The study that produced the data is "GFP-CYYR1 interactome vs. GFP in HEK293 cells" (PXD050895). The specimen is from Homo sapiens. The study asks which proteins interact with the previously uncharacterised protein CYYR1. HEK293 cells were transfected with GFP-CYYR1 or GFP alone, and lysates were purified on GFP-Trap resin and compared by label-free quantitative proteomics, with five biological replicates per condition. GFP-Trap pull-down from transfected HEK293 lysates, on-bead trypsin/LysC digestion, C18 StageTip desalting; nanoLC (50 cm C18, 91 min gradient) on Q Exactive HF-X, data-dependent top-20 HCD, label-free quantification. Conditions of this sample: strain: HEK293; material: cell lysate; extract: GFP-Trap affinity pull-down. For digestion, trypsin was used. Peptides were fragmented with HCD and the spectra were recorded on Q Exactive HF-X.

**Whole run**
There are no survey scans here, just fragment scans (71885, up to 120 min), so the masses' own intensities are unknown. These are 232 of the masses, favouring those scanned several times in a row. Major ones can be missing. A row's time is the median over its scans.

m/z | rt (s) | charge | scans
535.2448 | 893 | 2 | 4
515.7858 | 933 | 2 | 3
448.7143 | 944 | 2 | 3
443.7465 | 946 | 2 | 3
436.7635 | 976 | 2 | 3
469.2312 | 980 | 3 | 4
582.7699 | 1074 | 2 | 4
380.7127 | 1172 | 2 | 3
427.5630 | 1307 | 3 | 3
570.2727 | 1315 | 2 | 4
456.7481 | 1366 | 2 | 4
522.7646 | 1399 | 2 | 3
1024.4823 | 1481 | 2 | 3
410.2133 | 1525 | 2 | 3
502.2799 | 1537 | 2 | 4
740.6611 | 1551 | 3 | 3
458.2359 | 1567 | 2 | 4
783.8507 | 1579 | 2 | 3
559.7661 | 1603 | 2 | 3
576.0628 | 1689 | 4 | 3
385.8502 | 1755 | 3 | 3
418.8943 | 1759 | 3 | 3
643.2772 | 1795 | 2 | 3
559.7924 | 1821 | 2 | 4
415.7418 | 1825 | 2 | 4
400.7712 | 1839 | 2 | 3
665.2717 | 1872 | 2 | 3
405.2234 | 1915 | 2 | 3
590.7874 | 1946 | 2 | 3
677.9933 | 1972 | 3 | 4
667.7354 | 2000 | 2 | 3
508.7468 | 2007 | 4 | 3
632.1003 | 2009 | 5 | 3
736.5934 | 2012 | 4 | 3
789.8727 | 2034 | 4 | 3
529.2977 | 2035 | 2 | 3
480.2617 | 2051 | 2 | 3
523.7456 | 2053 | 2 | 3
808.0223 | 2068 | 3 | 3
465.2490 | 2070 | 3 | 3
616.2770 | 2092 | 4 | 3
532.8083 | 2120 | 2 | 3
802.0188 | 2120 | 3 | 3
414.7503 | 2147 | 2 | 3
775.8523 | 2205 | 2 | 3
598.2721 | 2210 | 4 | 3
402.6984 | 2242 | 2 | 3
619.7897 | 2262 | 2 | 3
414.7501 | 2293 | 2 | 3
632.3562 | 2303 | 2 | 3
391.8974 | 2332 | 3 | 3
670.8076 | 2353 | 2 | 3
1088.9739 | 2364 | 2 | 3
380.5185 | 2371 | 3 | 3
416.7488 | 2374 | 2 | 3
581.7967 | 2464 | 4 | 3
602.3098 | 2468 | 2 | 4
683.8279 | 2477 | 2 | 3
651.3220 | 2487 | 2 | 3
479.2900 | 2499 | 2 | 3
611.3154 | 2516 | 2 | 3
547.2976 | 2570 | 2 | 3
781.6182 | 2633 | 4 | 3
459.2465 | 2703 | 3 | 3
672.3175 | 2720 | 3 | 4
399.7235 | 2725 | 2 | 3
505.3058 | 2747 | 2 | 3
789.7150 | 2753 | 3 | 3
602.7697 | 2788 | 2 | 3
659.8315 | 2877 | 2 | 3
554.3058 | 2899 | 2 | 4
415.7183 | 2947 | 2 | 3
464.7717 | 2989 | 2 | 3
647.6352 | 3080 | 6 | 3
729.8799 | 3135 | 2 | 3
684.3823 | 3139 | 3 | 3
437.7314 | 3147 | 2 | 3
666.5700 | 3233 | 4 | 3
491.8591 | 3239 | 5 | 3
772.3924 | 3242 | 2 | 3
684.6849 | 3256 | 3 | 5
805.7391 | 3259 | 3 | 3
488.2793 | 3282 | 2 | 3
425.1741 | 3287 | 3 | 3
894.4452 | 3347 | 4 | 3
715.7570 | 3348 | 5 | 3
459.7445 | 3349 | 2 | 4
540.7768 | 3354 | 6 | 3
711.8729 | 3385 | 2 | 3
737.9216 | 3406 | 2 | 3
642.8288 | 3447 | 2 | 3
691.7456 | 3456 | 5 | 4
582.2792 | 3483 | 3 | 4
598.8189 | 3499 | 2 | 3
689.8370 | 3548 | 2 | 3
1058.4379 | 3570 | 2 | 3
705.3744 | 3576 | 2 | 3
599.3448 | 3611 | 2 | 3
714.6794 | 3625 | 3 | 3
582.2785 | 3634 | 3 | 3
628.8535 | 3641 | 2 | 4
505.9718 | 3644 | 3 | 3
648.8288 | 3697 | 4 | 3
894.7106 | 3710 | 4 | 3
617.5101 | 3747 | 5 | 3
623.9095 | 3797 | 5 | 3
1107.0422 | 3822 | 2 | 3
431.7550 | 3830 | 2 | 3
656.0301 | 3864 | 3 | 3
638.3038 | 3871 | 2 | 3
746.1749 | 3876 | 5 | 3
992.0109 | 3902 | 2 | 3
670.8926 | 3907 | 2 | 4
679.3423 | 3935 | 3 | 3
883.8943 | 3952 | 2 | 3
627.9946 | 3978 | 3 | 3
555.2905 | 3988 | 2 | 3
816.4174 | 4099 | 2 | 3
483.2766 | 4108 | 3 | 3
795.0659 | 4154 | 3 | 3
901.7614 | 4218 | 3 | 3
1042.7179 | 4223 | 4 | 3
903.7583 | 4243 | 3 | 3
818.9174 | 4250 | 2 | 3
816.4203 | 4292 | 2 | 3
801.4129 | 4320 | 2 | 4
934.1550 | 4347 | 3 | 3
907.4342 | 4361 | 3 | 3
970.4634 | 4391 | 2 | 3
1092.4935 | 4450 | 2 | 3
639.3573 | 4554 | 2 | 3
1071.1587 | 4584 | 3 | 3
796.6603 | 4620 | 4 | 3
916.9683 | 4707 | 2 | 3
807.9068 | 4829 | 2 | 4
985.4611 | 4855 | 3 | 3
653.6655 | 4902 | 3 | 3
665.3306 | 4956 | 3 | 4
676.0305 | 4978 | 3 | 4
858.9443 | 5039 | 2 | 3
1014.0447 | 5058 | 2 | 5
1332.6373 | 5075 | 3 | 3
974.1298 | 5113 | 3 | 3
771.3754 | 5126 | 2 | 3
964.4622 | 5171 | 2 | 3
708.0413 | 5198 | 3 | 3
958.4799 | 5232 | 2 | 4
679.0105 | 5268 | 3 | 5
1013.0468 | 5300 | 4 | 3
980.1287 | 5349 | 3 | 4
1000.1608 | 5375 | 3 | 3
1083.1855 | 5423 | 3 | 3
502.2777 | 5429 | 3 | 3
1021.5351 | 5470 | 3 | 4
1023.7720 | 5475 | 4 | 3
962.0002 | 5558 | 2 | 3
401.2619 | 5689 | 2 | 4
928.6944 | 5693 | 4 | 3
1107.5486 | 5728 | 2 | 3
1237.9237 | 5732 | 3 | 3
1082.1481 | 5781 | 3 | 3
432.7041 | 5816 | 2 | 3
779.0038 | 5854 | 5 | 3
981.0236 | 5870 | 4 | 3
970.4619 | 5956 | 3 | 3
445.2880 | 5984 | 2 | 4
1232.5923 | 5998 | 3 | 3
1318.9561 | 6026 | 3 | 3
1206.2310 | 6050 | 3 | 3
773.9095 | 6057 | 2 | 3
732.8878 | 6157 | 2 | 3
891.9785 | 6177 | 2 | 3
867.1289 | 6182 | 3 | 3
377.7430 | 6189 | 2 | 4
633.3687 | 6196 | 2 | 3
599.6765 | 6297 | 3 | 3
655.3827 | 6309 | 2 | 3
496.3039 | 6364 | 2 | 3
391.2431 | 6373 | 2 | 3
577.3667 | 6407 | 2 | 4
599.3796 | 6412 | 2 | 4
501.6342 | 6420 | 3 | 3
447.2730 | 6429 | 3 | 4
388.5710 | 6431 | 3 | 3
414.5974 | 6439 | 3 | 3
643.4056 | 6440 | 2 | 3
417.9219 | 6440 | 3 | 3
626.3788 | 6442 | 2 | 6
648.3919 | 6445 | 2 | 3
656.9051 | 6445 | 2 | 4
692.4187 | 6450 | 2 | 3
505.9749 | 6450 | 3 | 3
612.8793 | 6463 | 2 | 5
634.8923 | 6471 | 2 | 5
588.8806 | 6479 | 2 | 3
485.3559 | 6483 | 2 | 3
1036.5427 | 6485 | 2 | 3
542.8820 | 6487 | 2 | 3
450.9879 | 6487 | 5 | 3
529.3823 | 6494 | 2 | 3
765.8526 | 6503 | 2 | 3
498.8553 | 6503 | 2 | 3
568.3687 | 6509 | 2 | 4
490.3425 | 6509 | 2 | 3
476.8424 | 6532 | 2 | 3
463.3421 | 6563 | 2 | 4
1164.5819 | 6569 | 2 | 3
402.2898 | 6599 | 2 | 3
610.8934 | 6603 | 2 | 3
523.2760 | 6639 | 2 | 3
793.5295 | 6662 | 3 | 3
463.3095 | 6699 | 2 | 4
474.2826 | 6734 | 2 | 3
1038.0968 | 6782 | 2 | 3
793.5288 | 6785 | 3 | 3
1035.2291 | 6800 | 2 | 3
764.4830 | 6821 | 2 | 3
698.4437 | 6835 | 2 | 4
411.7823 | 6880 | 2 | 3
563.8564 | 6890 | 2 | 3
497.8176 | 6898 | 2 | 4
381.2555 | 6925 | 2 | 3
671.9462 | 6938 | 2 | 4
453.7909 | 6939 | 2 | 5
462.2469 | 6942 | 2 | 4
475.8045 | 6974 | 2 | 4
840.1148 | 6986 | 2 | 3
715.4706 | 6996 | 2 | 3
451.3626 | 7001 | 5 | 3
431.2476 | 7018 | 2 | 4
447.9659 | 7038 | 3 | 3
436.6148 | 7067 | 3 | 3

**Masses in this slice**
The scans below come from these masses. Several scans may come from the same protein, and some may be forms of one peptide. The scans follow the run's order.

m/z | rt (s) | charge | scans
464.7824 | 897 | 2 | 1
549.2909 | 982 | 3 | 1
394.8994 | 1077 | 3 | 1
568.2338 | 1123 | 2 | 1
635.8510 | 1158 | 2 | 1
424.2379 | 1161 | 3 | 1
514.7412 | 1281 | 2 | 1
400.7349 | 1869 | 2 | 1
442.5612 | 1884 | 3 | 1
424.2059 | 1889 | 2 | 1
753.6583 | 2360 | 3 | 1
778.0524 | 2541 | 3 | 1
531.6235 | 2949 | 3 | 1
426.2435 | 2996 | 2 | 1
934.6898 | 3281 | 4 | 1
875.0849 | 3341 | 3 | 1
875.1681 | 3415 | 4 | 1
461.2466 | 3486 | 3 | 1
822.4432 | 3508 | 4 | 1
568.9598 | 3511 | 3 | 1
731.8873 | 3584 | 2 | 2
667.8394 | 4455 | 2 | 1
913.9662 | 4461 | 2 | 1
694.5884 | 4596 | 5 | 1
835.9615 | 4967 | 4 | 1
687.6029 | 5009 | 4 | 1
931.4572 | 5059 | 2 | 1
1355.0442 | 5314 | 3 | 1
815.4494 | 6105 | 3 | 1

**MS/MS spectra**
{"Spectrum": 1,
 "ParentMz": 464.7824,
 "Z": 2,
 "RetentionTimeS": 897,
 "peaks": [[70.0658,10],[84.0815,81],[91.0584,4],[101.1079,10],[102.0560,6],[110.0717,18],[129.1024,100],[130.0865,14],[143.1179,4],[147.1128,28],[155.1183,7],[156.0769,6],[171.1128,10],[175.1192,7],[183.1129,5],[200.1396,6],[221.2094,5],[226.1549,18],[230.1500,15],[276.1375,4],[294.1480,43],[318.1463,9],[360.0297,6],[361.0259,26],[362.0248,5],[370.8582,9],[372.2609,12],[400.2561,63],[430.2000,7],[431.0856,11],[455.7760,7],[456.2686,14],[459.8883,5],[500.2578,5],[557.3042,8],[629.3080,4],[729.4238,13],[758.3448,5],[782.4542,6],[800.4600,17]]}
Plausible peptides:
* KAAGGATPKK (prob. 0.90)
Source protein: Histone H1.2 (H1-2, P16403)
Annotated peaks: 147.1128 [y1], 372.2609 [y3], 729.4238 [y8], 800.4600 [y9], 200.1396 [b2], 557.3042 [b7], 782.4542 [b9], 129.1024 [y1-H2O], 130.0865 [y1-NH3], 183.1129 [b2-NH3], 101.1079 [a1], 455.7760 [precursor-H2O^2], 456.2686 [precursor-NH3^2], 70.0658 [imm. P], 84.0815 [imm. K-NH3]

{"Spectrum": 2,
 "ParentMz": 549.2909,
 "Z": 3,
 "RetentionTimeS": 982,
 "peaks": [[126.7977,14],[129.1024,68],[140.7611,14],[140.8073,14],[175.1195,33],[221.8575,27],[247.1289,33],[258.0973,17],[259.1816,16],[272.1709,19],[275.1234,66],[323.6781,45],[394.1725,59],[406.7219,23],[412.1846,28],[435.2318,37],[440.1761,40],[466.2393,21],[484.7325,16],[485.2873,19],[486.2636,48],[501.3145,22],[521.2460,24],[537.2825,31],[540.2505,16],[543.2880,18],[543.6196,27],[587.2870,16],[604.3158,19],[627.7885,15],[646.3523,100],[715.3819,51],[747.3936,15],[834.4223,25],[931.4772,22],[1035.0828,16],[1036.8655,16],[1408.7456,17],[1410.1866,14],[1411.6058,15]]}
Plausible peptides:
* TNRTNKPSTPTTATR (prob. 0.90)
Source protein: Spastin (SPAST, Q9UBP0)
Annotated peaks: 175.1195 [y1], 646.3523 [y6], 323.6781 [y6^2], 747.3936 [y7], 834.4223 [y8], 931.4772 [y9], 466.2393 [y9^2], 587.2870 [b5], 715.3819 [b6], 406.7219 [b7^2], 543.2880 [precursor-H2O^3], 543.6196 [precursor-NH3^3]

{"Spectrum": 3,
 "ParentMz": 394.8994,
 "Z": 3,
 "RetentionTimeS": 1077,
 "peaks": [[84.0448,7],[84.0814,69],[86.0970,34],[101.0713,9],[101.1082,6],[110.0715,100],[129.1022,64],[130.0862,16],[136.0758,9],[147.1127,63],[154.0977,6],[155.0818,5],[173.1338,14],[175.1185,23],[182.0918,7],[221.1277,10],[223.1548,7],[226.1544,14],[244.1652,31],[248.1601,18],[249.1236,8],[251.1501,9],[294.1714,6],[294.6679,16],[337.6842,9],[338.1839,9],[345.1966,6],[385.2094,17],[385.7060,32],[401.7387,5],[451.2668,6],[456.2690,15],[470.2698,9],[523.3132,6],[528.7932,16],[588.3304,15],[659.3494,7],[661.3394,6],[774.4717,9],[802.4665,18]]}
Plausible peptides:
* HLRQPGIHPK (prob. 0.99)
Source protein: Histone RNA hairpin-binding protein (SLBP, Q14493)
Annotated peaks: 147.1127 [y1], 244.1652 [y2], 523.3132 [y9^2], 251.1501 [b2], 345.1966 [b6^2], 802.4665 [b7], 401.7387 [b7^2], 470.2698 [b8^2], 129.1022 [y1-H2O], 130.0862 [y1-NH3], 226.1544 [y2-H2O], 223.1548 [a2], 774.4717 [a7], 155.0818 [internal PG], 84.0448 [imm. Q-NH3], 84.0814 [imm. K-NH3], 86.0970 [imm. L/I], 101.0713 [imm. Q], 101.1082 [imm. K], 110.0715 [imm. H]

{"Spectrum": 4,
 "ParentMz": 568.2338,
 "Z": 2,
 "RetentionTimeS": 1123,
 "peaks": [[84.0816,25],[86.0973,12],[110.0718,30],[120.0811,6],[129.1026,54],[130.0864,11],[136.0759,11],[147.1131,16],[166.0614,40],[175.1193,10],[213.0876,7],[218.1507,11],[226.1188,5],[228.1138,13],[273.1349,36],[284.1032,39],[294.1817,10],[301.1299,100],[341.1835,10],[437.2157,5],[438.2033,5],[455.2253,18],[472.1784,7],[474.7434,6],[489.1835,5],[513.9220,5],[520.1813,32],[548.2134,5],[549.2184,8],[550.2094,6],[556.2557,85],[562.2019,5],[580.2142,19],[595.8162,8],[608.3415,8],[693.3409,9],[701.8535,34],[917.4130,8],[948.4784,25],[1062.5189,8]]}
Plausible peptides: no peptide assigned

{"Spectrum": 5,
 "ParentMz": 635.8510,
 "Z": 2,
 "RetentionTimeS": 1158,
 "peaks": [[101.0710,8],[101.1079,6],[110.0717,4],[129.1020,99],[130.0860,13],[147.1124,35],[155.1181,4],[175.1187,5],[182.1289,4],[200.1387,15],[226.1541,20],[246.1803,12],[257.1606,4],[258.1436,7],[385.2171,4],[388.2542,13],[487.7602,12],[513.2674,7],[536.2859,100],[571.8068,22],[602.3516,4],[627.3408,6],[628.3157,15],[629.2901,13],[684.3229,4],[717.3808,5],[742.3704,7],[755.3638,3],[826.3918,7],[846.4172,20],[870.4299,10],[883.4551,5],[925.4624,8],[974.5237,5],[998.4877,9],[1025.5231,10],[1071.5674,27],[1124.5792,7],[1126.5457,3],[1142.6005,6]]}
Plausible peptides:
* KAPKEDVDAAVK (prob. 0.99)
Source protein: Bifunctional glutamate/proline--tRNA ligase (EPRS1, P07814)
Annotated peaks: 147.1124 [y1], 246.1803 [y2], 388.2542 [y4], 602.3516 [y6], 717.3808 [y7], 846.4172 [y8], 487.7602 [y9^2], 1071.5674 [y10], 536.2859 [y10^2], 1142.6005 [y11], 571.8068 [y11^2], 200.1387 [b2], 883.4551 [b8], 1025.5231 [b10], 513.2674 [b10^2], 129.1020 [y1-H2O], 130.0860 [y1-NH3], 182.1289 [b2-H2O], 101.1079 [a1], 627.3408 [precursor-NH3^2], 226.1541 [internal PK], 258.1436 [internal KE], 684.3229 [internal PKEDVD]
Further peaks fit a co-eluting peptide: RVEEDIQQQK, 2+, precursor 636.83. Ions: 385.2171 [b3], 629.2901 [b5], 742.3704 [b6], 870.4299 [b7], 998.4877 [b8], 1126.5457 [b9]

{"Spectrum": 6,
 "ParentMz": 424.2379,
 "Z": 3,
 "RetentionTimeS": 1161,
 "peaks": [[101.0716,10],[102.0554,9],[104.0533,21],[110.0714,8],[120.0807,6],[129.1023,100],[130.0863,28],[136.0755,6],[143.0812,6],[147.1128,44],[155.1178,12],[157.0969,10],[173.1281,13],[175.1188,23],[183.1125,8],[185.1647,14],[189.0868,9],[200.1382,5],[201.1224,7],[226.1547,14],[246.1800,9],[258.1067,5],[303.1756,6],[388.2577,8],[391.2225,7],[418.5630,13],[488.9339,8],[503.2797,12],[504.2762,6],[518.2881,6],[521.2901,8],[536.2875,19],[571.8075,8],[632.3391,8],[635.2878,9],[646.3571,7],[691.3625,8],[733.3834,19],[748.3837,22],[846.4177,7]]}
The same neutral mass as scan 5, in a different charge state and at about the same time. Shared peaks include scan 5's b2, y1, y2, y4, y8, y10^2 and y11^2.
Plausible peptides:
* KAPKEDVDAAVK (prob. 0.99)
Source protein: Bifunctional glutamate/proline--tRNA ligase (EPRS1, P07814)
Annotated peaks: 147.1128 [y1], 246.1800 [y2], 388.2577 [y4], 503.2797 [y5], 846.4177 [y8], 536.2875 [y10^2], 571.8075 [y11^2], 200.1382 [b2], 129.1023 [y1-H2O], 130.0863 [y1-NH3], 183.1125 [b2-NH3], 418.5630 [precursor-NH3^3], 258.1067 [internal DAA], 102.0554 [imm. E]

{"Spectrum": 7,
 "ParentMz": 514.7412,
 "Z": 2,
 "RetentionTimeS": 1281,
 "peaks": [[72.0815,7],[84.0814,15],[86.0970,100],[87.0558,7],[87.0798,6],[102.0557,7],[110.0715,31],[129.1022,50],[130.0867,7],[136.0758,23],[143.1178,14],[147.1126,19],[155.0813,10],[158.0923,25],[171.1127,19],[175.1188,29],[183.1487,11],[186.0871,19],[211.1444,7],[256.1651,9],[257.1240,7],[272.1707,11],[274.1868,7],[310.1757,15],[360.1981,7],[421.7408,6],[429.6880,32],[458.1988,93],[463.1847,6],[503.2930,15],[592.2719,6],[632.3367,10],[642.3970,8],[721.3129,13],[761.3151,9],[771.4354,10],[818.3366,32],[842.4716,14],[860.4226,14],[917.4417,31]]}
Plausible peptides:
* LPGGGGDDGAGR (prob. 0.90)
Source protein: Uncharacterized protein C9orf40 (C9orf40, Q8IXQ3)
Annotated peaks: 175.1188 [y1], 360.1981 [y4], 761.3151 [y9], 818.3366 [y10], 458.1988 [y11^2], 211.1444 [b2], 158.0923 [y1-NH3], 183.1487 [a2], 155.0813 [internal PG], 186.0871 [internal GAG], 86.0970 [imm. L/I]

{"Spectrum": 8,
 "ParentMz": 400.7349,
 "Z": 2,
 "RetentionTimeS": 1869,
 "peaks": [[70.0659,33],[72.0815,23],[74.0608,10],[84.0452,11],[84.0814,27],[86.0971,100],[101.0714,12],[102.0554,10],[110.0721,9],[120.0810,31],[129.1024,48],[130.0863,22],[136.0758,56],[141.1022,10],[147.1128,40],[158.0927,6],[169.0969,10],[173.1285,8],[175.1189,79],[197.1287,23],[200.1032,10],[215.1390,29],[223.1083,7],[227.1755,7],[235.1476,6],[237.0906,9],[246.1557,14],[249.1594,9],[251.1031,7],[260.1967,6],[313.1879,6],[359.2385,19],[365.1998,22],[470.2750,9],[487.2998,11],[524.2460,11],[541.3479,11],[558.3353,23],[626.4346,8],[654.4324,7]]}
Plausible peptides:
* ELAQLAR (prob. 0.90)
* ELAQIAR (prob. 0.05)
Source protein: Spastin (SPAST, Q9UBP0) (or a close relative)
Annotated peaks (first sequence): 175.1189 [y1], 246.1557 [y2], 359.2385 [y3], 487.2998 [y4], 558.3353 [y5], 158.0927 [y1-NH3], 470.2750 [y4-NH3], 102.0554 [a1], 215.1390 [a2], 313.1879 [internal LAQ], 84.0452 [imm. E-H2O], 86.0971 [imm. L/I], 101.0714 [imm. Q]

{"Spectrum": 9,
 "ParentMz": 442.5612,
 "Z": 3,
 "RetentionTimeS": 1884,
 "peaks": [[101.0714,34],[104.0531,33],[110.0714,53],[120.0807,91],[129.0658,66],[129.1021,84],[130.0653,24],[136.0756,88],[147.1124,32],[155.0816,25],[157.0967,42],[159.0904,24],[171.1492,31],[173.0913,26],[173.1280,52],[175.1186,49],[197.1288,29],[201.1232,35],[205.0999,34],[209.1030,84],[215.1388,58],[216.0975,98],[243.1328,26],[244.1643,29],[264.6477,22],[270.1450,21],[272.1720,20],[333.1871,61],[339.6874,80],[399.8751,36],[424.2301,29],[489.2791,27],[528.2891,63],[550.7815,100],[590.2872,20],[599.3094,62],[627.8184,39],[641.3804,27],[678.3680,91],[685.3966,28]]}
Plausible peptides:
* AGPPRGDWGVASR (prob. 0.99)
Source protein: Uncharacterized protein C9orf40 (C9orf40, Q8IXQ3)
Annotated peaks: 175.1186 [y1], 333.1871 [y3], 489.2791 [y5], 550.7815 [y10^2], 599.3094 [y11^2], 399.8751 [y11^3], 627.8184 [y12^2], 129.0658 [b2], 101.0714 [a2], 159.0904 [imm. W]

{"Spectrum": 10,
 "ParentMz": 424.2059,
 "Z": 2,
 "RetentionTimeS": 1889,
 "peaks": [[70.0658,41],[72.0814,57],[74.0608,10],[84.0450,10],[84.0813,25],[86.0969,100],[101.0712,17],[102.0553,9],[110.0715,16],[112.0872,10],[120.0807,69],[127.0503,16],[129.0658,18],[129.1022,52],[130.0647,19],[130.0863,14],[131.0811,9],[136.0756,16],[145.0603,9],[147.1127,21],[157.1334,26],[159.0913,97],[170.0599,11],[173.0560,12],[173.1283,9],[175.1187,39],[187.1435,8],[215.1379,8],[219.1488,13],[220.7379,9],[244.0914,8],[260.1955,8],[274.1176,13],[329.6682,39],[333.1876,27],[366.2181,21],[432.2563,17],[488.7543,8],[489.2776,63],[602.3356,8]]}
Compared with scan 9, the neutral mass is about 478.26 Da lighter. Shared peaks include scan 9's y1, y3 and y5.
Plausible peptides:
* GDWGVASR (prob. 0.99)
Source protein: Uncharacterized protein C9orf40 (C9orf40, Q8IXQ3)
Annotated peaks: 175.1187 [y1], 333.1876 [y3], 432.2563 [y4], 489.2776 [y5], 173.0560 [b2], 329.6682 [y6-NH3^2], 145.0603 [a2], 72.0814 [imm. V], 112.0872 [imm. R-NH3], 159.0913 [imm. W]

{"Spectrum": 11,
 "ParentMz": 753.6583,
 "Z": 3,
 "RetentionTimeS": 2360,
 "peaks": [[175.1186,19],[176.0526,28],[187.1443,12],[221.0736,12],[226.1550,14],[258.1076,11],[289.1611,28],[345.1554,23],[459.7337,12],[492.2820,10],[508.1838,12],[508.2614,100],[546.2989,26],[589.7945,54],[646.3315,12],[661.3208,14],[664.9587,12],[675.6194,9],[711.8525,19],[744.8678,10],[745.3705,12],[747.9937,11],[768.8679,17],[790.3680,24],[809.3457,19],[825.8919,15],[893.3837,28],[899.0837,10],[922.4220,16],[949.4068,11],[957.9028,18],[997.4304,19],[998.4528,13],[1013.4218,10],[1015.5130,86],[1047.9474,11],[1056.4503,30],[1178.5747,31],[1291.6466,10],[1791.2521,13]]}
Plausible peptides:
* FCQE[Dehydrated]CNNM[Oxidation]LYPKEDKENR (prob. 0.60)
Source protein: DNA-directed RNA polymerase II subunit RPB9 (POLR2I, P36954), if the peptide is right
Annotated peaks: 175.1186 [y1], 289.1611 [y2], 546.2989 [y4], 661.3208 [y5], 790.3680 [y6], 459.7337 [y7^2], 1015.5130 [y8], 508.2614 [y8^2], 1178.5747 [y9], 589.7945 [y9^2], 1291.6466 [y10], 646.3315 [y10^2], 1056.4503 [y17^2], 226.1550 [internal PK]

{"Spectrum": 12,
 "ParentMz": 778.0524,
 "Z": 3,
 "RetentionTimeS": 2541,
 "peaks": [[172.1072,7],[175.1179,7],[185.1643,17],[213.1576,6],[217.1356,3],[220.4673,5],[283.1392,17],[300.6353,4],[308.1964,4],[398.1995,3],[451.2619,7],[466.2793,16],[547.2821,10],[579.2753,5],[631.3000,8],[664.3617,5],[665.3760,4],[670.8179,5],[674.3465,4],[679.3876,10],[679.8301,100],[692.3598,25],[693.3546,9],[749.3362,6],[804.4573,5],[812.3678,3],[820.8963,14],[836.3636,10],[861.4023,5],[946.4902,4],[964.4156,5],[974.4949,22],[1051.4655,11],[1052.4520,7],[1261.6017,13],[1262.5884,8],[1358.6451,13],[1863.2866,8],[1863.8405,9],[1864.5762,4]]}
Plausible peptides:
* TGKEYIPGQPPLSQSSDSSPTR (prob. 0.90)
Source protein: Bifunctional glutamate/proline--tRNA ligase (EPRS1, P07814)
Annotated peaks: 175.1179 [y1], 547.2821 [y5], 749.3362 [y7], 836.3636 [y8], 964.4156 [y9], 1051.4655 [y10], 1261.6017 [y12], 631.3000 [y12^2], 1358.6451 [y13], 679.8301 [y13^2], 820.8963 [y16^2], 579.2753 [b5], 692.3598 [b6], 974.4949 [b9], 670.8179 [y13-H2O^2], 398.1995 [b4-H2O], 674.3465 [b6-H2O], 664.3617 [a6], 946.4902 [a9], 283.1392 [internal PGQ], 308.1964 [internal PPL]

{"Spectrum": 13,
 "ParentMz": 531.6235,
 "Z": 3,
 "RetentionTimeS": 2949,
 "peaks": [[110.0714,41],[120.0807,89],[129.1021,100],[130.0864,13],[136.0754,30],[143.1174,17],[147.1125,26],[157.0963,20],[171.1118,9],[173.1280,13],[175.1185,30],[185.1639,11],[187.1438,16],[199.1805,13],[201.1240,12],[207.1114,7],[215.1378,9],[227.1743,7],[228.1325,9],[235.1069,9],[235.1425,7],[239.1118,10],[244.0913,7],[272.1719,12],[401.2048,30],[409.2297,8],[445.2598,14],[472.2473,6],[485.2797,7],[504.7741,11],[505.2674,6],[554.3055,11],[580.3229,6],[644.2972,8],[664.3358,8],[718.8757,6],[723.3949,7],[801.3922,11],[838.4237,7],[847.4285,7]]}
Plausible peptides:
* GVESIVAVDWKHPR (prob. 0.99)
Source protein: Eukaryotic translation initiation factor 2D (EIF2D, P41214)
Annotated peaks: 175.1185 [y1], 272.1719 [y2], 409.2297 [y3], 723.3949 [y5], 838.4237 [y6], 504.7741 [y8^2], 554.3055 [y9^2], 718.8757 [y12^2], 157.0963 [b2], 129.1021 [a2], 110.0714 [imm. H]

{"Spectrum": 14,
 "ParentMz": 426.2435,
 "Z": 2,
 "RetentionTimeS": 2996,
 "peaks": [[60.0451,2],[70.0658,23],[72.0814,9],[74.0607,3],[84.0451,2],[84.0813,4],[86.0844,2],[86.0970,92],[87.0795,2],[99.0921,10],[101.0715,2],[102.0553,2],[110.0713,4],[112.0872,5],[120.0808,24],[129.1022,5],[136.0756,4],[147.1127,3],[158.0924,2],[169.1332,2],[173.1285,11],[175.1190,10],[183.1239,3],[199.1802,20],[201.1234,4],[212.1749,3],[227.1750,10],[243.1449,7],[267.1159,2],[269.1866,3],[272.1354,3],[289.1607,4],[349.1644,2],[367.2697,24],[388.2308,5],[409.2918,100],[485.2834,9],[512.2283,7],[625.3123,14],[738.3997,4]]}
Plausible peptides:
* ILLYACR (prob. 0.99)
Source protein: DNA-directed RNA polymerase II subunit RPB9 (POLR2I, P36954)
Annotated peaks: 175.1190 [y1], 349.1644 [y3], 512.2283 [y4], 625.3123 [y5], 738.3997 [y6], 227.1750 [b2], 158.0924 [y1-NH3], 199.1802 [a2], 86.0970 [imm. L/I], 112.0872 [imm. R-NH3], 136.0756 [imm. Y]

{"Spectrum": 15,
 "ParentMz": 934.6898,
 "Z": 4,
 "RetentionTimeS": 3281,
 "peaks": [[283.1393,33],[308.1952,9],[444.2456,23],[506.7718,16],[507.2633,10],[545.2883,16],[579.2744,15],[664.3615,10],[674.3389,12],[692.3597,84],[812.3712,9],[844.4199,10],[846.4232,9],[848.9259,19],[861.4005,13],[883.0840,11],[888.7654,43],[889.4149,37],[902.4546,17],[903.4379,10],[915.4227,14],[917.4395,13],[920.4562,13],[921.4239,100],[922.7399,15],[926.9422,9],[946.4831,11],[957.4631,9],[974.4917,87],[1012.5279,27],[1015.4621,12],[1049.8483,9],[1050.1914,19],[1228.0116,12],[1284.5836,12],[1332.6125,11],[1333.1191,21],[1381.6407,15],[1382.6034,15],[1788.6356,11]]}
Against scan 12, this peptide measures about 1403.59 Da heavier. Shared peaks include that scan's b5, b6 and b9. Shifted by that mass, divided by the ion's charge: that scan's y12^2 to 1333.1191 (y25^2 here), y13^2 to 1381.6407 (y26^2 here).
Plausible peptides:
* TGKEYIPGQPPLSQSSDSS[Phospho]PTRNSEPAGLETPEAK (prob. 0.60)
* TGKEYIPGQPPLSQSSDS[Phospho]SPTRNSEPAGLETPEAK (prob. 0.15)
* TGKEYIPGQPPLSQSS[Phospho]DSSPTRNSEPAGLETPEAK (prob. 0.05)
Source protein: Bifunctional glutamate/proline--tRNA ligase (EPRS1, P07814), if the peptide is right
Annotated peaks (first sequence): 444.2456 [y4], 545.2883 [y5], 674.3389 [y6], 1012.5279 [y10], 506.7718 [y10^2], 848.9259 [y16^2], 1228.0116 [y23^2], 1284.5836 [y24^2], 1333.1191 [y25^2], 1381.6407 [y26^2], 921.4239 [y26^3], 1015.4621 [y29^3], 579.2744 [b5], 692.3597 [b6], 846.4232 [b8], 974.4917 [b9], 926.9422 [y18-H3PO4^2], 957.4631 [b9-NH3], 664.3615 [a6], 283.1393 [internal PGQ], 308.1952 [internal PPL]

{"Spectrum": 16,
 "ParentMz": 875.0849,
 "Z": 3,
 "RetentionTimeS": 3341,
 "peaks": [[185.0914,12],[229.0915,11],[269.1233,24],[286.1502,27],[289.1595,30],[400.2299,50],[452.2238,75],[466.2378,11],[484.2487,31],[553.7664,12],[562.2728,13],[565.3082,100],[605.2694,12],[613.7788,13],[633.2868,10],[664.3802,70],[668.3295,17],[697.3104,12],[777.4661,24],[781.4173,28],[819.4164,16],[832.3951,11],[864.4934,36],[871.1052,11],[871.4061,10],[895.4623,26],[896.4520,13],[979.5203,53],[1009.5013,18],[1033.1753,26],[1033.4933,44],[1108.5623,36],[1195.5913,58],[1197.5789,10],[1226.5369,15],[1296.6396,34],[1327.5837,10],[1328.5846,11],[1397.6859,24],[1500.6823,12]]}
Plausible peptides:
* ERPTPSLNNNCTTSEDSLVLYNR (prob. 0.99)
Source protein: Bifunctional glutamate/proline--tRNA ligase (EPRS1, P07814)
Annotated peaks: 289.1595 [y2], 452.2238 [y3], 565.3082 [y4], 664.3802 [y5], 777.4661 [y6], 864.4934 [y7], 979.5203 [y8], 1108.5623 [y9], 1195.5913 [y10], 1296.6396 [y11], 1397.6859 [y12], 1500.6823 [y13], 286.1502 [b2], 484.2487 [b4], 668.3295 [b6], 781.4173 [b7], 895.4623 [b8], 1009.5013 [b9], 562.2728 [b10^2], 1226.5369 [b11], 613.7788 [b11^2], 1327.5837 [b12], 269.1233 [b2-NH3], 466.2378 [b4-H2O], 553.7664 [b10-NH3^2], 605.2694 [b11-NH3^2], 185.0914 [internal PS], 229.0915 [internal NN], 1328.5846 [b12 isotope]

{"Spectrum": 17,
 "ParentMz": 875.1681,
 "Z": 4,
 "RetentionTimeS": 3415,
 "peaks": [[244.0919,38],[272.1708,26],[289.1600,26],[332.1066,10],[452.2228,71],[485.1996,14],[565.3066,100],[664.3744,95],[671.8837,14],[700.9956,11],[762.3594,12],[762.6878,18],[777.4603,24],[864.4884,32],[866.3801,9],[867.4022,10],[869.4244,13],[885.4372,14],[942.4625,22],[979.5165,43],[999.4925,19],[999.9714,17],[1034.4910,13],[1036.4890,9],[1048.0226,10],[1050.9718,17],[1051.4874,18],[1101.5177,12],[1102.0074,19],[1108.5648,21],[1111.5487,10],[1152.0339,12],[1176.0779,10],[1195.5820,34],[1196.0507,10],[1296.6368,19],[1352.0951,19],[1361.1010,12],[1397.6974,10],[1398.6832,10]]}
Against scan 16, the neutral mass is about 874.41 Da heavier. Shared peaks include that scan's y5, y6, y7, y8, y9, y10, y11 and y12. Moved by the same mass, divided by the ion's charge: that scan's b10^2 to 999.4925 (b18^2 here).
Plausible peptides:
* NETSAPFKERPTPSLNNNCTTSEDSLVLYNR (prob. 0.99)
Source protein: Bifunctional glutamate/proline--tRNA ligase (EPRS1, P07814)
Annotated peaks: 289.1600 [y2], 452.2228 [y3], 565.3066 [y4], 664.3744 [y5], 777.4603 [y6], 864.4884 [y7], 979.5165 [y8], 1108.5648 [y9], 1195.5820 [y10], 1296.6368 [y11], 1397.6974 [y12], 244.0919 [b2], 885.4372 [b16^2], 942.4625 [b17^2], 999.4925 [b18^2], 700.9956 [b19^3], 1101.5177 [b20^2], 1152.0339 [b21^2], 1361.1010 [b25^2], 485.1996 [b5-H2O], 1352.0951 [b25-H2O^2], 332.1066 [internal SED]

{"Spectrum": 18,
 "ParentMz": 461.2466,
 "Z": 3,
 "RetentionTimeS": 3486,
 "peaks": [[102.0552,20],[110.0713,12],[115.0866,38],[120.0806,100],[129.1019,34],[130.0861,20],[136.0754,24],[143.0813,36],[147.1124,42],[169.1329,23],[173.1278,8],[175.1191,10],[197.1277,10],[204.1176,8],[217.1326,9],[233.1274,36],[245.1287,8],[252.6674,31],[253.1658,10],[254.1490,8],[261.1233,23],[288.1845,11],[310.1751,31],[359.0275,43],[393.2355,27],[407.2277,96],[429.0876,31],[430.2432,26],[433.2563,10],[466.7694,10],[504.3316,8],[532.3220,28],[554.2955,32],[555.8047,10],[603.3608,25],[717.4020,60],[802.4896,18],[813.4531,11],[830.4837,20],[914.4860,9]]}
Plausible peptides:
* AAEPVTFHVPWK (prob. 0.99)
Source protein: Uncharacterized protein C9orf40 (C9orf40, Q8IXQ3)
Annotated peaks: 147.1124 [y1], 430.2432 [y3], 407.2277 [y6^2], 914.4860 [y7], 555.8047 [y9^2], 143.0813 [b2], 129.1019 [y1-H2O], 130.0861 [y1-NH3], 115.0866 [a2], 102.0552 [imm. E], 110.0713 [imm. H], 120.0806 [imm. F]
Further peaks fit a co-eluting peptide: LRYVANLFPYK, 3+, precursor 461.93. Ions: 310.1751 [y2], 433.2563 [b3], 532.3220 [b4], 554.2955 [y4], 603.3608 [b5], 717.4020 [b6], 830.4837 [b7]

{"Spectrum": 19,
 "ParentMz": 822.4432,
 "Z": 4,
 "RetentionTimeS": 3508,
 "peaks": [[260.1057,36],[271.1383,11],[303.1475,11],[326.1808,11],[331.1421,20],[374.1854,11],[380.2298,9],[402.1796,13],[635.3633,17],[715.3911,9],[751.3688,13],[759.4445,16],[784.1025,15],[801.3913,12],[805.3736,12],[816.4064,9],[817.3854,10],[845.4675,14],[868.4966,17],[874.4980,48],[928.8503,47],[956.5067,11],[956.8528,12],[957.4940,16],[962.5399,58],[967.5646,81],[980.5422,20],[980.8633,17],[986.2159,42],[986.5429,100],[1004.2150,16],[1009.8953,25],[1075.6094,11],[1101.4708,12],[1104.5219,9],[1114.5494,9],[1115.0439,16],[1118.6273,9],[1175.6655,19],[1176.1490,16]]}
Plausible peptides:
* GAMAATYSALNSSKPTPQLKPIESSILAQRR (prob. 0.90)
Source protein: Ribosomal protein S6 kinase alpha-1 (RPS6KA1, Q15418)
Annotated peaks: 635.3633 [y11^2], 868.4966 [y15^2], 967.5646 [y17^2], 1118.6273 [y20^2], 1175.6655 [y21^2], 784.1025 [y21^3], 874.4980 [y24^3], 928.8503 [y25^3], 962.5399 [y26^3], 986.2159 [y27^3], 1009.8953 [y28^3], 260.1057 [b3], 331.1421 [b4], 402.1796 [b5], 816.4064 [b17-NH3^2], 303.1475 [a4], 374.1854 [a5], 986.5429 [y27^3 isotope]

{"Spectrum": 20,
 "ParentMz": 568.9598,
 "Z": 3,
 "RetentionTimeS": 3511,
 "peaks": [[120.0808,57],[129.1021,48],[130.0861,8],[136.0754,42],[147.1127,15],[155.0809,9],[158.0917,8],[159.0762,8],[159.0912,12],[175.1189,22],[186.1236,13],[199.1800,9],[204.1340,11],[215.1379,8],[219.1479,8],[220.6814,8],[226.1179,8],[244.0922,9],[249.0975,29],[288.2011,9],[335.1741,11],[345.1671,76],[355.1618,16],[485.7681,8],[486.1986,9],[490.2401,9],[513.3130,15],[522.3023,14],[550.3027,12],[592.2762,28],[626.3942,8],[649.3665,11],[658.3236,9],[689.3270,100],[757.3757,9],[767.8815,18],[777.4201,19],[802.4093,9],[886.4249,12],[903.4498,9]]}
Plausible peptides:
* QDVGKFVELPGAEMGK (prob. 0.90)
Source protein: Bifunctional glutamate/proline--tRNA ligase (EPRS1, P07814)
Annotated peaks: 147.1127 [y1], 204.1340 [y2], 335.1741 [y3], 592.2762 [y6], 689.3270 [y7], 345.1671 [y7^2], 802.4093 [y8], 244.0922 [b2], 903.4498 [b8], 129.1021 [y1-H2O], 130.0861 [y1-NH3], 186.1236 [y2-H2O], 658.3236 [b6-NH3], 886.4249 [b8-NH3], 155.0809 [internal PG], 226.1179 [internal PGA], 355.1618 [internal PGAE], 486.1986 [internal PGAEM], 120.0808 [imm. F]

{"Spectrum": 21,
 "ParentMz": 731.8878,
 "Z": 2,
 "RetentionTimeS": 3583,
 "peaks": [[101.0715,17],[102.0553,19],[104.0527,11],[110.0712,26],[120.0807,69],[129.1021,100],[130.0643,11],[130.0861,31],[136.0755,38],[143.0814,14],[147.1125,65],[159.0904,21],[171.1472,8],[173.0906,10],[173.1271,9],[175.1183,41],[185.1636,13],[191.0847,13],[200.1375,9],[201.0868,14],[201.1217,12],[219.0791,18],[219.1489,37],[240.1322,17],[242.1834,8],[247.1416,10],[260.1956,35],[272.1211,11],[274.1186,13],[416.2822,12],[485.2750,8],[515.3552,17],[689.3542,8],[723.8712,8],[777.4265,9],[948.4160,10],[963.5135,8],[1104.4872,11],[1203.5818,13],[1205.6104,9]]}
Plausible peptides:
* KENQWFDVGVIK (prob. 0.99)
Source protein: Host cell factor 1 (HCFC1, P51610)
Annotated peaks: 147.1125 [y1], 260.1956 [y2], 416.2822 [y4], 515.3552 [y5], 963.5135 [y8], 1205.6104 [y10], 948.4160 [b7], 1104.4872 [b9], 1203.5818 [b10], 129.1021 [y1-H2O], 130.0861 [y1-NH3], 242.1834 [y2-H2O], 240.1322 [b2-H2O], 272.1211 [internal DVG], 101.0715 [imm. Q], 102.0553 [imm. E], 120.0807 [imm. F], 159.0904 [imm. W]

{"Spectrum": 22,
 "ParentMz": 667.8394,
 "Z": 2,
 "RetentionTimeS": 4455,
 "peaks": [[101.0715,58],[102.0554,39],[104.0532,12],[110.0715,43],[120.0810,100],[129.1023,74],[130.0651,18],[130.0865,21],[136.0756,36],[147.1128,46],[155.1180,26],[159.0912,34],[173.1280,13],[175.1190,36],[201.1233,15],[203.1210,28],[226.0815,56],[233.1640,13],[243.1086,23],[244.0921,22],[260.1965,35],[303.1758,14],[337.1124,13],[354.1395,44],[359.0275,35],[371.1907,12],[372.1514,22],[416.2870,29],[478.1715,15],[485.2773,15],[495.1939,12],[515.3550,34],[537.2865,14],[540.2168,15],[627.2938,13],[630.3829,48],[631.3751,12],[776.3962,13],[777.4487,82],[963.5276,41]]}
Relative to scan 21, this peptide measures about 128.10 Da lighter. The peaks in common include scan 21's y1, y2, y4, y5 and y8.
Plausible peptides:
* ENQWFDVGVIK (prob. 0.99)
Source protein: Host cell factor 1 (HCFC1, P51610)
Annotated peaks: 147.1128 [y1], 260.1965 [y2], 416.2870 [y4], 515.3550 [y5], 630.3829 [y6], 777.4487 [y7], 963.5276 [y8], 244.0921 [b2], 372.1514 [b3], 129.1023 [y1-H2O], 130.0865 [y1-NH3], 226.0815 [b2-H2O], 354.1395 [b3-H2O], 540.2168 [b4-H2O], 102.0554 [a1], 243.1086 [internal NQ], 371.1907 [internal DVGV], 101.0715 [imm. Q], 120.0810 [imm. F], 159.0912 [imm. W]

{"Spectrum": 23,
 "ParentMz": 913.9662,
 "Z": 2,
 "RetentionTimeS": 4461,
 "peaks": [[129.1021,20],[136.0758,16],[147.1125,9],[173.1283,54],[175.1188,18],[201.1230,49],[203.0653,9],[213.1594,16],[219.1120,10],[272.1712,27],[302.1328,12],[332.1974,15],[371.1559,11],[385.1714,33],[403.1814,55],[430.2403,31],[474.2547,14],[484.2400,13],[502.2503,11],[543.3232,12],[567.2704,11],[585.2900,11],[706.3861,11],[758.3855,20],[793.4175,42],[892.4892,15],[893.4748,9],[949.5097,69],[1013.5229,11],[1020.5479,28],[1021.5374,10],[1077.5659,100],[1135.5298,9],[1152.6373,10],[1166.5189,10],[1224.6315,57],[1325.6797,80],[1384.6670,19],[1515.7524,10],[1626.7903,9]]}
Plausible peptides:
* SISDVTFGAGVSYIGTPR (prob. 0.99)
Source protein: Condensin-2 complex subunit D3 (NCAPD3, P42695)
Annotated peaks: 175.1188 [y1], 272.1712 [y2], 430.2403 [y4], 543.3232 [y5], 706.3861 [y6], 793.4175 [y7], 892.4892 [y8], 949.5097 [y9], 1020.5479 [y10], 1077.5659 [y11], 1224.6315 [y12], 1325.6797 [y13], 201.1230 [b2], 403.1814 [b4], 502.2503 [b5], 385.1714 [b4-H2O], 484.2400 [b5-H2O], 585.2900 [b6-H2O], 173.1283 [a2], 474.2547 [a5], 203.0653 [internal SD], 302.1328 [internal SDV], 136.0758 [imm. Y]

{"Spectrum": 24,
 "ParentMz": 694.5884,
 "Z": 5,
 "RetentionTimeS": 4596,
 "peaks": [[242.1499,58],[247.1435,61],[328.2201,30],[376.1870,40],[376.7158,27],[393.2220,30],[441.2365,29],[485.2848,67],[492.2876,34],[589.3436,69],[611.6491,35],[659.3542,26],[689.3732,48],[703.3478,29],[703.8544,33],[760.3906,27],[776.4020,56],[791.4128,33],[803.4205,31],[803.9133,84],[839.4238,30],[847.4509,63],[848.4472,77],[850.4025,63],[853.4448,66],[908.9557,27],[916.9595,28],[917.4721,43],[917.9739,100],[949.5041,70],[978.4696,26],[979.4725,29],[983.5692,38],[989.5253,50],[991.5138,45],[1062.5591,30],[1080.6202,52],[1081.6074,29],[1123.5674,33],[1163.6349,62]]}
Plausible peptides:
* LQAAATLTEVANGIESLGVKPDLPPPPSKAPMKK (prob. 0.60)
Source protein: Host cell factor 1 (HCFC1, P51610), if the peptide is right
Annotated peaks: 983.5692 [y9], 492.2876 [y9^2], 1080.6202 [y10], 589.3436 [y11^2], 242.1499 [b2]

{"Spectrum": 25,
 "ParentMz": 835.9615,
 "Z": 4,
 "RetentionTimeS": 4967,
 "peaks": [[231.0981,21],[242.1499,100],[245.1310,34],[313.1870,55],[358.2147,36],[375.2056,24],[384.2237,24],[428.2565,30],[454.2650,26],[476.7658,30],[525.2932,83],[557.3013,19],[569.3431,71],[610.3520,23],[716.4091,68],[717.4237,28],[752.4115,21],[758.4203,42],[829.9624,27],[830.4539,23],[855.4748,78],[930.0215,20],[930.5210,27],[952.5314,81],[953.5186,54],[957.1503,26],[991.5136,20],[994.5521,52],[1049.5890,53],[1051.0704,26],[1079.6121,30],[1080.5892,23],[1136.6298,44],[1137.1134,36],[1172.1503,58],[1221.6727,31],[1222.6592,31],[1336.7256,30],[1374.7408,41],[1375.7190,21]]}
Plausible peptides:
* LQAAATLTEVANGIESLGVKPDLPPPPSKAPMK (prob. 0.99)
Source protein: Host cell factor 1 (HCFC1, P51610)
Annotated peaks: 375.2056 [y3], 758.4203 [y7], 855.4748 [y8], 952.5314 [y9], 476.7658 [y9^2], 1049.5890 [y10], 525.2932 [y10^2], 1374.7408 [y13], 829.9624 [y16^2], 930.0215 [y18^2], 994.5521 [y19^2], 1051.0704 [y20^2], 1079.6121 [y21^2], 1136.6298 [y22^2], 1172.1503 [y23^2], 1221.6727 [y24^2], 1336.7256 [y26^2], 242.1499 [b2], 313.1870 [b3], 384.2237 [b4], 557.3013 [y5-NH3], 1222.6592 [b13-H2O], 1375.7190 [b28-NH3^2], 231.0981 [internal TE], 454.2650 [internal KPDL], 930.5210 [y18^2 isotope]

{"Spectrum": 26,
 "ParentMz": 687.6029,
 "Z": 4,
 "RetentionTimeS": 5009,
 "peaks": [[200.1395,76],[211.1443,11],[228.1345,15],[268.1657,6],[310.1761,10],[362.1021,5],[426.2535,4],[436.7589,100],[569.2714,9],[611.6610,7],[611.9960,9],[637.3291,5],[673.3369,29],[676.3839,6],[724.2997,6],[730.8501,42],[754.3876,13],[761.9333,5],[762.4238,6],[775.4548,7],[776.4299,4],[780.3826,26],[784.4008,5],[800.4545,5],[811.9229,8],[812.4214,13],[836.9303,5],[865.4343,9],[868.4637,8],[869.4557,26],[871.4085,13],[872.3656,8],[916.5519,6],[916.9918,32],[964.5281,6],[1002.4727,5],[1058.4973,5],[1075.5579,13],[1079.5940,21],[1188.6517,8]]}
Plausible peptides:
* KLTWFVNEGLVDGWDDPRFPTVR (prob. 0.90)
Source protein: Bifunctional glutamate/proline--tRNA ligase (EPRS1, P07814)
Annotated peaks: 436.7589 [y7^2], 673.3369 [y11^2], 730.8501 [y12^2], 780.3826 [y13^2], 836.9303 [y14^2], 865.4343 [y15^2], 676.3839 [b5], 775.4548 [b6], 1075.5579 [b9], 1188.6517 [b10], 228.1345 [y4-NH3^2]
Further peaks fit a co-eluting peptide: RHEDGEFWMSFSDFLR, 3+, precursor 686.98. Ions: 637.3291 [y5], 724.2997 [b6], 784.4008 [y6], 1002.4727 [y8]

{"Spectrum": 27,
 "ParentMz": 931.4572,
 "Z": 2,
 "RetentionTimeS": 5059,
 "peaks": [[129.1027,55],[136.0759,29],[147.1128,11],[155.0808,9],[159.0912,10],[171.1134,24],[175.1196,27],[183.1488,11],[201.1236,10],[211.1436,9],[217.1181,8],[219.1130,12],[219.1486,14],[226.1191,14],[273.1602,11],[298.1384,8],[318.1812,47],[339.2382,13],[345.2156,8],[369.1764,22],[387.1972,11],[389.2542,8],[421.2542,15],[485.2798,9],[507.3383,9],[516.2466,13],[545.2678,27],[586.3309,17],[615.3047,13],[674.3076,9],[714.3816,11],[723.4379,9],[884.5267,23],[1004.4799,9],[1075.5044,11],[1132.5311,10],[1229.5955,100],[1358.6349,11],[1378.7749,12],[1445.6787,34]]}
Plausible peptides:
* VAFVSEPGAFSYADFVR (prob. 0.99)
Source protein: 2-oxoglutarate and iron-dependent oxygenase JMJD4 (JMJD4, Q9H9V9)
Annotated peaks: 175.1196 [y1], 421.2542 [y3], 1004.4799 [y8], 1075.5044 [y9], 1132.5311 [y10], 1229.5955 [y11], 615.3047 [y11^2], 1358.6349 [y12], 1445.6787 [y13], 171.1134 [b2], 318.1812 [b3], 155.0808 [internal PG], 219.1130 [internal AF], 226.1191 [internal PGA], 136.0759 [imm. Y]

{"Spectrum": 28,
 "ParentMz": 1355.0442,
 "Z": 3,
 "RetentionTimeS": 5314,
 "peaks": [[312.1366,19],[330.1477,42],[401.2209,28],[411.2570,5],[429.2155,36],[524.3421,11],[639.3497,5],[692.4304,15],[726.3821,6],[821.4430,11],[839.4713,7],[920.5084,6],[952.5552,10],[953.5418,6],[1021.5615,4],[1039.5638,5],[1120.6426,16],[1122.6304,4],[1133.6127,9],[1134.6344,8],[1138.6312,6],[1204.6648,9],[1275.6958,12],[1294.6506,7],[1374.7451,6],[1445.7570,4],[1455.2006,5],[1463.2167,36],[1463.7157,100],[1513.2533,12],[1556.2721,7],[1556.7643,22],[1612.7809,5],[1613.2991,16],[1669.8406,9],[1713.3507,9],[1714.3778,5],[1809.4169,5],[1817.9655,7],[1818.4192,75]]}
Plausible peptides:
* LDYSRIIQSWEKISSQQNPNSNTLGHILCVIGHIAK (prob. 0.30)
Source protein: Condensin-2 complex subunit D3 (NCAPD3, P42695), if the peptide is right
Annotated peaks: 953.5418 [y9], 1713.3507 [b30^2]

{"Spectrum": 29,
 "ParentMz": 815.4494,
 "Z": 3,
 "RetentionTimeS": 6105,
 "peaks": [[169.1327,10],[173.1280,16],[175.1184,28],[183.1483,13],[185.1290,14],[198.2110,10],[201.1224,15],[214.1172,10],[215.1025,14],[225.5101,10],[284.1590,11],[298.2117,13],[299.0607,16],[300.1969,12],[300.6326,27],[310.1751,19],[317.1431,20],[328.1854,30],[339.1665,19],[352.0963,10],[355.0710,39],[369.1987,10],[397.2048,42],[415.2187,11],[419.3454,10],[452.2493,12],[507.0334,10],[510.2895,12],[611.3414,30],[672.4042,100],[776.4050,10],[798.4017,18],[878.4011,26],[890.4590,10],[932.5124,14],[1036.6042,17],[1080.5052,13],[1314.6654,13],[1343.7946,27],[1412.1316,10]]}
Plausible peptides:
* [Acetyl]-ATLSLTVNSGDPPLGALLAVEHVK (prob. 0.90)
Source protein: Bifunctional glutamate/proline--tRNA ligase (EPRS1, P07814)
Annotated peaks: 611.3414 [y5], 1036.6042 [y10], 1343.7946 [y13], 672.4042 [y13^2], 215.1025 [b2], 328.1854 [b3], 415.2187 [b4], 310.1751 [b3-H2O], 397.2048 [b4-H2O], 510.2895 [b5-H2O], 300.1969 [a3], 173.1280 [internal LS-CO], 185.1290 [internal AL], 201.1224 [internal LS], 214.1172 [internal VN], 298.2117 [internal ALL]

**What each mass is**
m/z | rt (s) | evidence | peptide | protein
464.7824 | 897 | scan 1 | KAAGGATPKK | H1-2
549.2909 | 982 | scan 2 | TNRTNKPSTPTTATR | SPAST
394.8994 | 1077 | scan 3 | HLRQPGIHPK | SLBP
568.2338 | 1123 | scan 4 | unknown | -
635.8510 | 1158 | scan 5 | KAPKEDVDAAVK | EPRS1
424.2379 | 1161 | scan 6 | KAPKEDVDAAVK | EPRS1
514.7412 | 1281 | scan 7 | LPGGGGDDGAGR | C9orf40
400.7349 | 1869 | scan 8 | ELAQLAR | SPAST (or a close relative)
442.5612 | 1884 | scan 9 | AGPPRGDWGVASR | C9orf40
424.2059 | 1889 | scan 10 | GDWGVASR | C9orf40
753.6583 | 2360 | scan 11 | FCQE[Dehydrated]CNNM[Oxidation]LYPKEDKENR (uncertain) | POLR2I, if the peptide is right
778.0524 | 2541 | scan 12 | TGKEYIPGQPPLSQSSDSSPTR | EPRS1
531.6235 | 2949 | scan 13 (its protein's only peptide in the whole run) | GVESIVAVDWKHPR | EIF2D (rests on one peptide)
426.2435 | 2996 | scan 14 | ILLYACR | POLR2I
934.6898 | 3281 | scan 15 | TGKEYIPGQPPLSQSSDSS[Phospho]PTRNSEPAGLETPEAK (uncertain) | EPRS1, if the peptide is right
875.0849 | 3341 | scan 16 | ERPTPSLNNNCTTSEDSLVLYNR | EPRS1
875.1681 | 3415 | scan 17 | NETSAPFKERPTPSLNNNCTTSEDSLVLYNR | EPRS1
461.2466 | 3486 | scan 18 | AAEPVTFHVPWK | C9orf40
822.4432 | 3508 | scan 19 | GAMAATYSALNSSKPTPQLKPIESSILAQRR | RPS6KA1
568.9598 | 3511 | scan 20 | QDVGKFVELPGAEMGK | EPRS1
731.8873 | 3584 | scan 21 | KENQWFDVGVIK | HCFC1
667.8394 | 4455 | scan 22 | ENQWFDVGVIK | HCFC1
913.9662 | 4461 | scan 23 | SISDVTFGAGVSYIGTPR | NCAPD3
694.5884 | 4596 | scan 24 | LQAAATLTEVANGIESLGVKPDLPPPPSKAPMKK (uncertain) | HCFC1, if the peptide is right
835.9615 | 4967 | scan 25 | LQAAATLTEVANGIESLGVKPDLPPPPSKAPMK | HCFC1
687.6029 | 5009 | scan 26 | KLTWFVNEGLVDGWDDPRFPTVR | EPRS1
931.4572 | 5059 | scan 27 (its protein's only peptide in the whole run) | VAFVSEPGAFSYADFVR | JMJD4 (rests on one peptide)
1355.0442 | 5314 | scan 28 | LDYSRIIQSWEKISSQQNPNSNTLGHILCVIGHIAK (only a guess) | NCAPD3, if the peptide is right
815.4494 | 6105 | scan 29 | [Acetyl]-ATLSLTVNSGDPPLGALLAVEHVK | EPRS1

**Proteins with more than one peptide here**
- Scans 2 and 8: 2 peptides of Spastin (SPAST, Q9UBP0). These scans cover residues 295-309 and 533-539 of its 616 residues. 1 of the peptides could also come from a close relative.
- Scans 5, 6, 12, 16, 17, 20, 26 and 29: 7 peptides of Bifunctional glutamate/proline--tRNA ligase (EPRS1, P07814). These scans cover residues 2-25, 182-197, 437-459, 726-756, 771-782 and 868-889 of its 1512 residues. Scan 15 may belong here too.
- Scans 7, 9, 10 and 18: 4 peptides of Uncharacterized protein C9orf40 (C9orf40, Q8IXQ3). These scans cover residues 6-17 and 117-141 of its 194 residues.
- Scans 21, 22 and 25: 3 peptides of Host cell factor 1 (HCFC1, P51610). These scans cover residues 1775-1819 of its 2035 residues. Scan 24 may belong here too.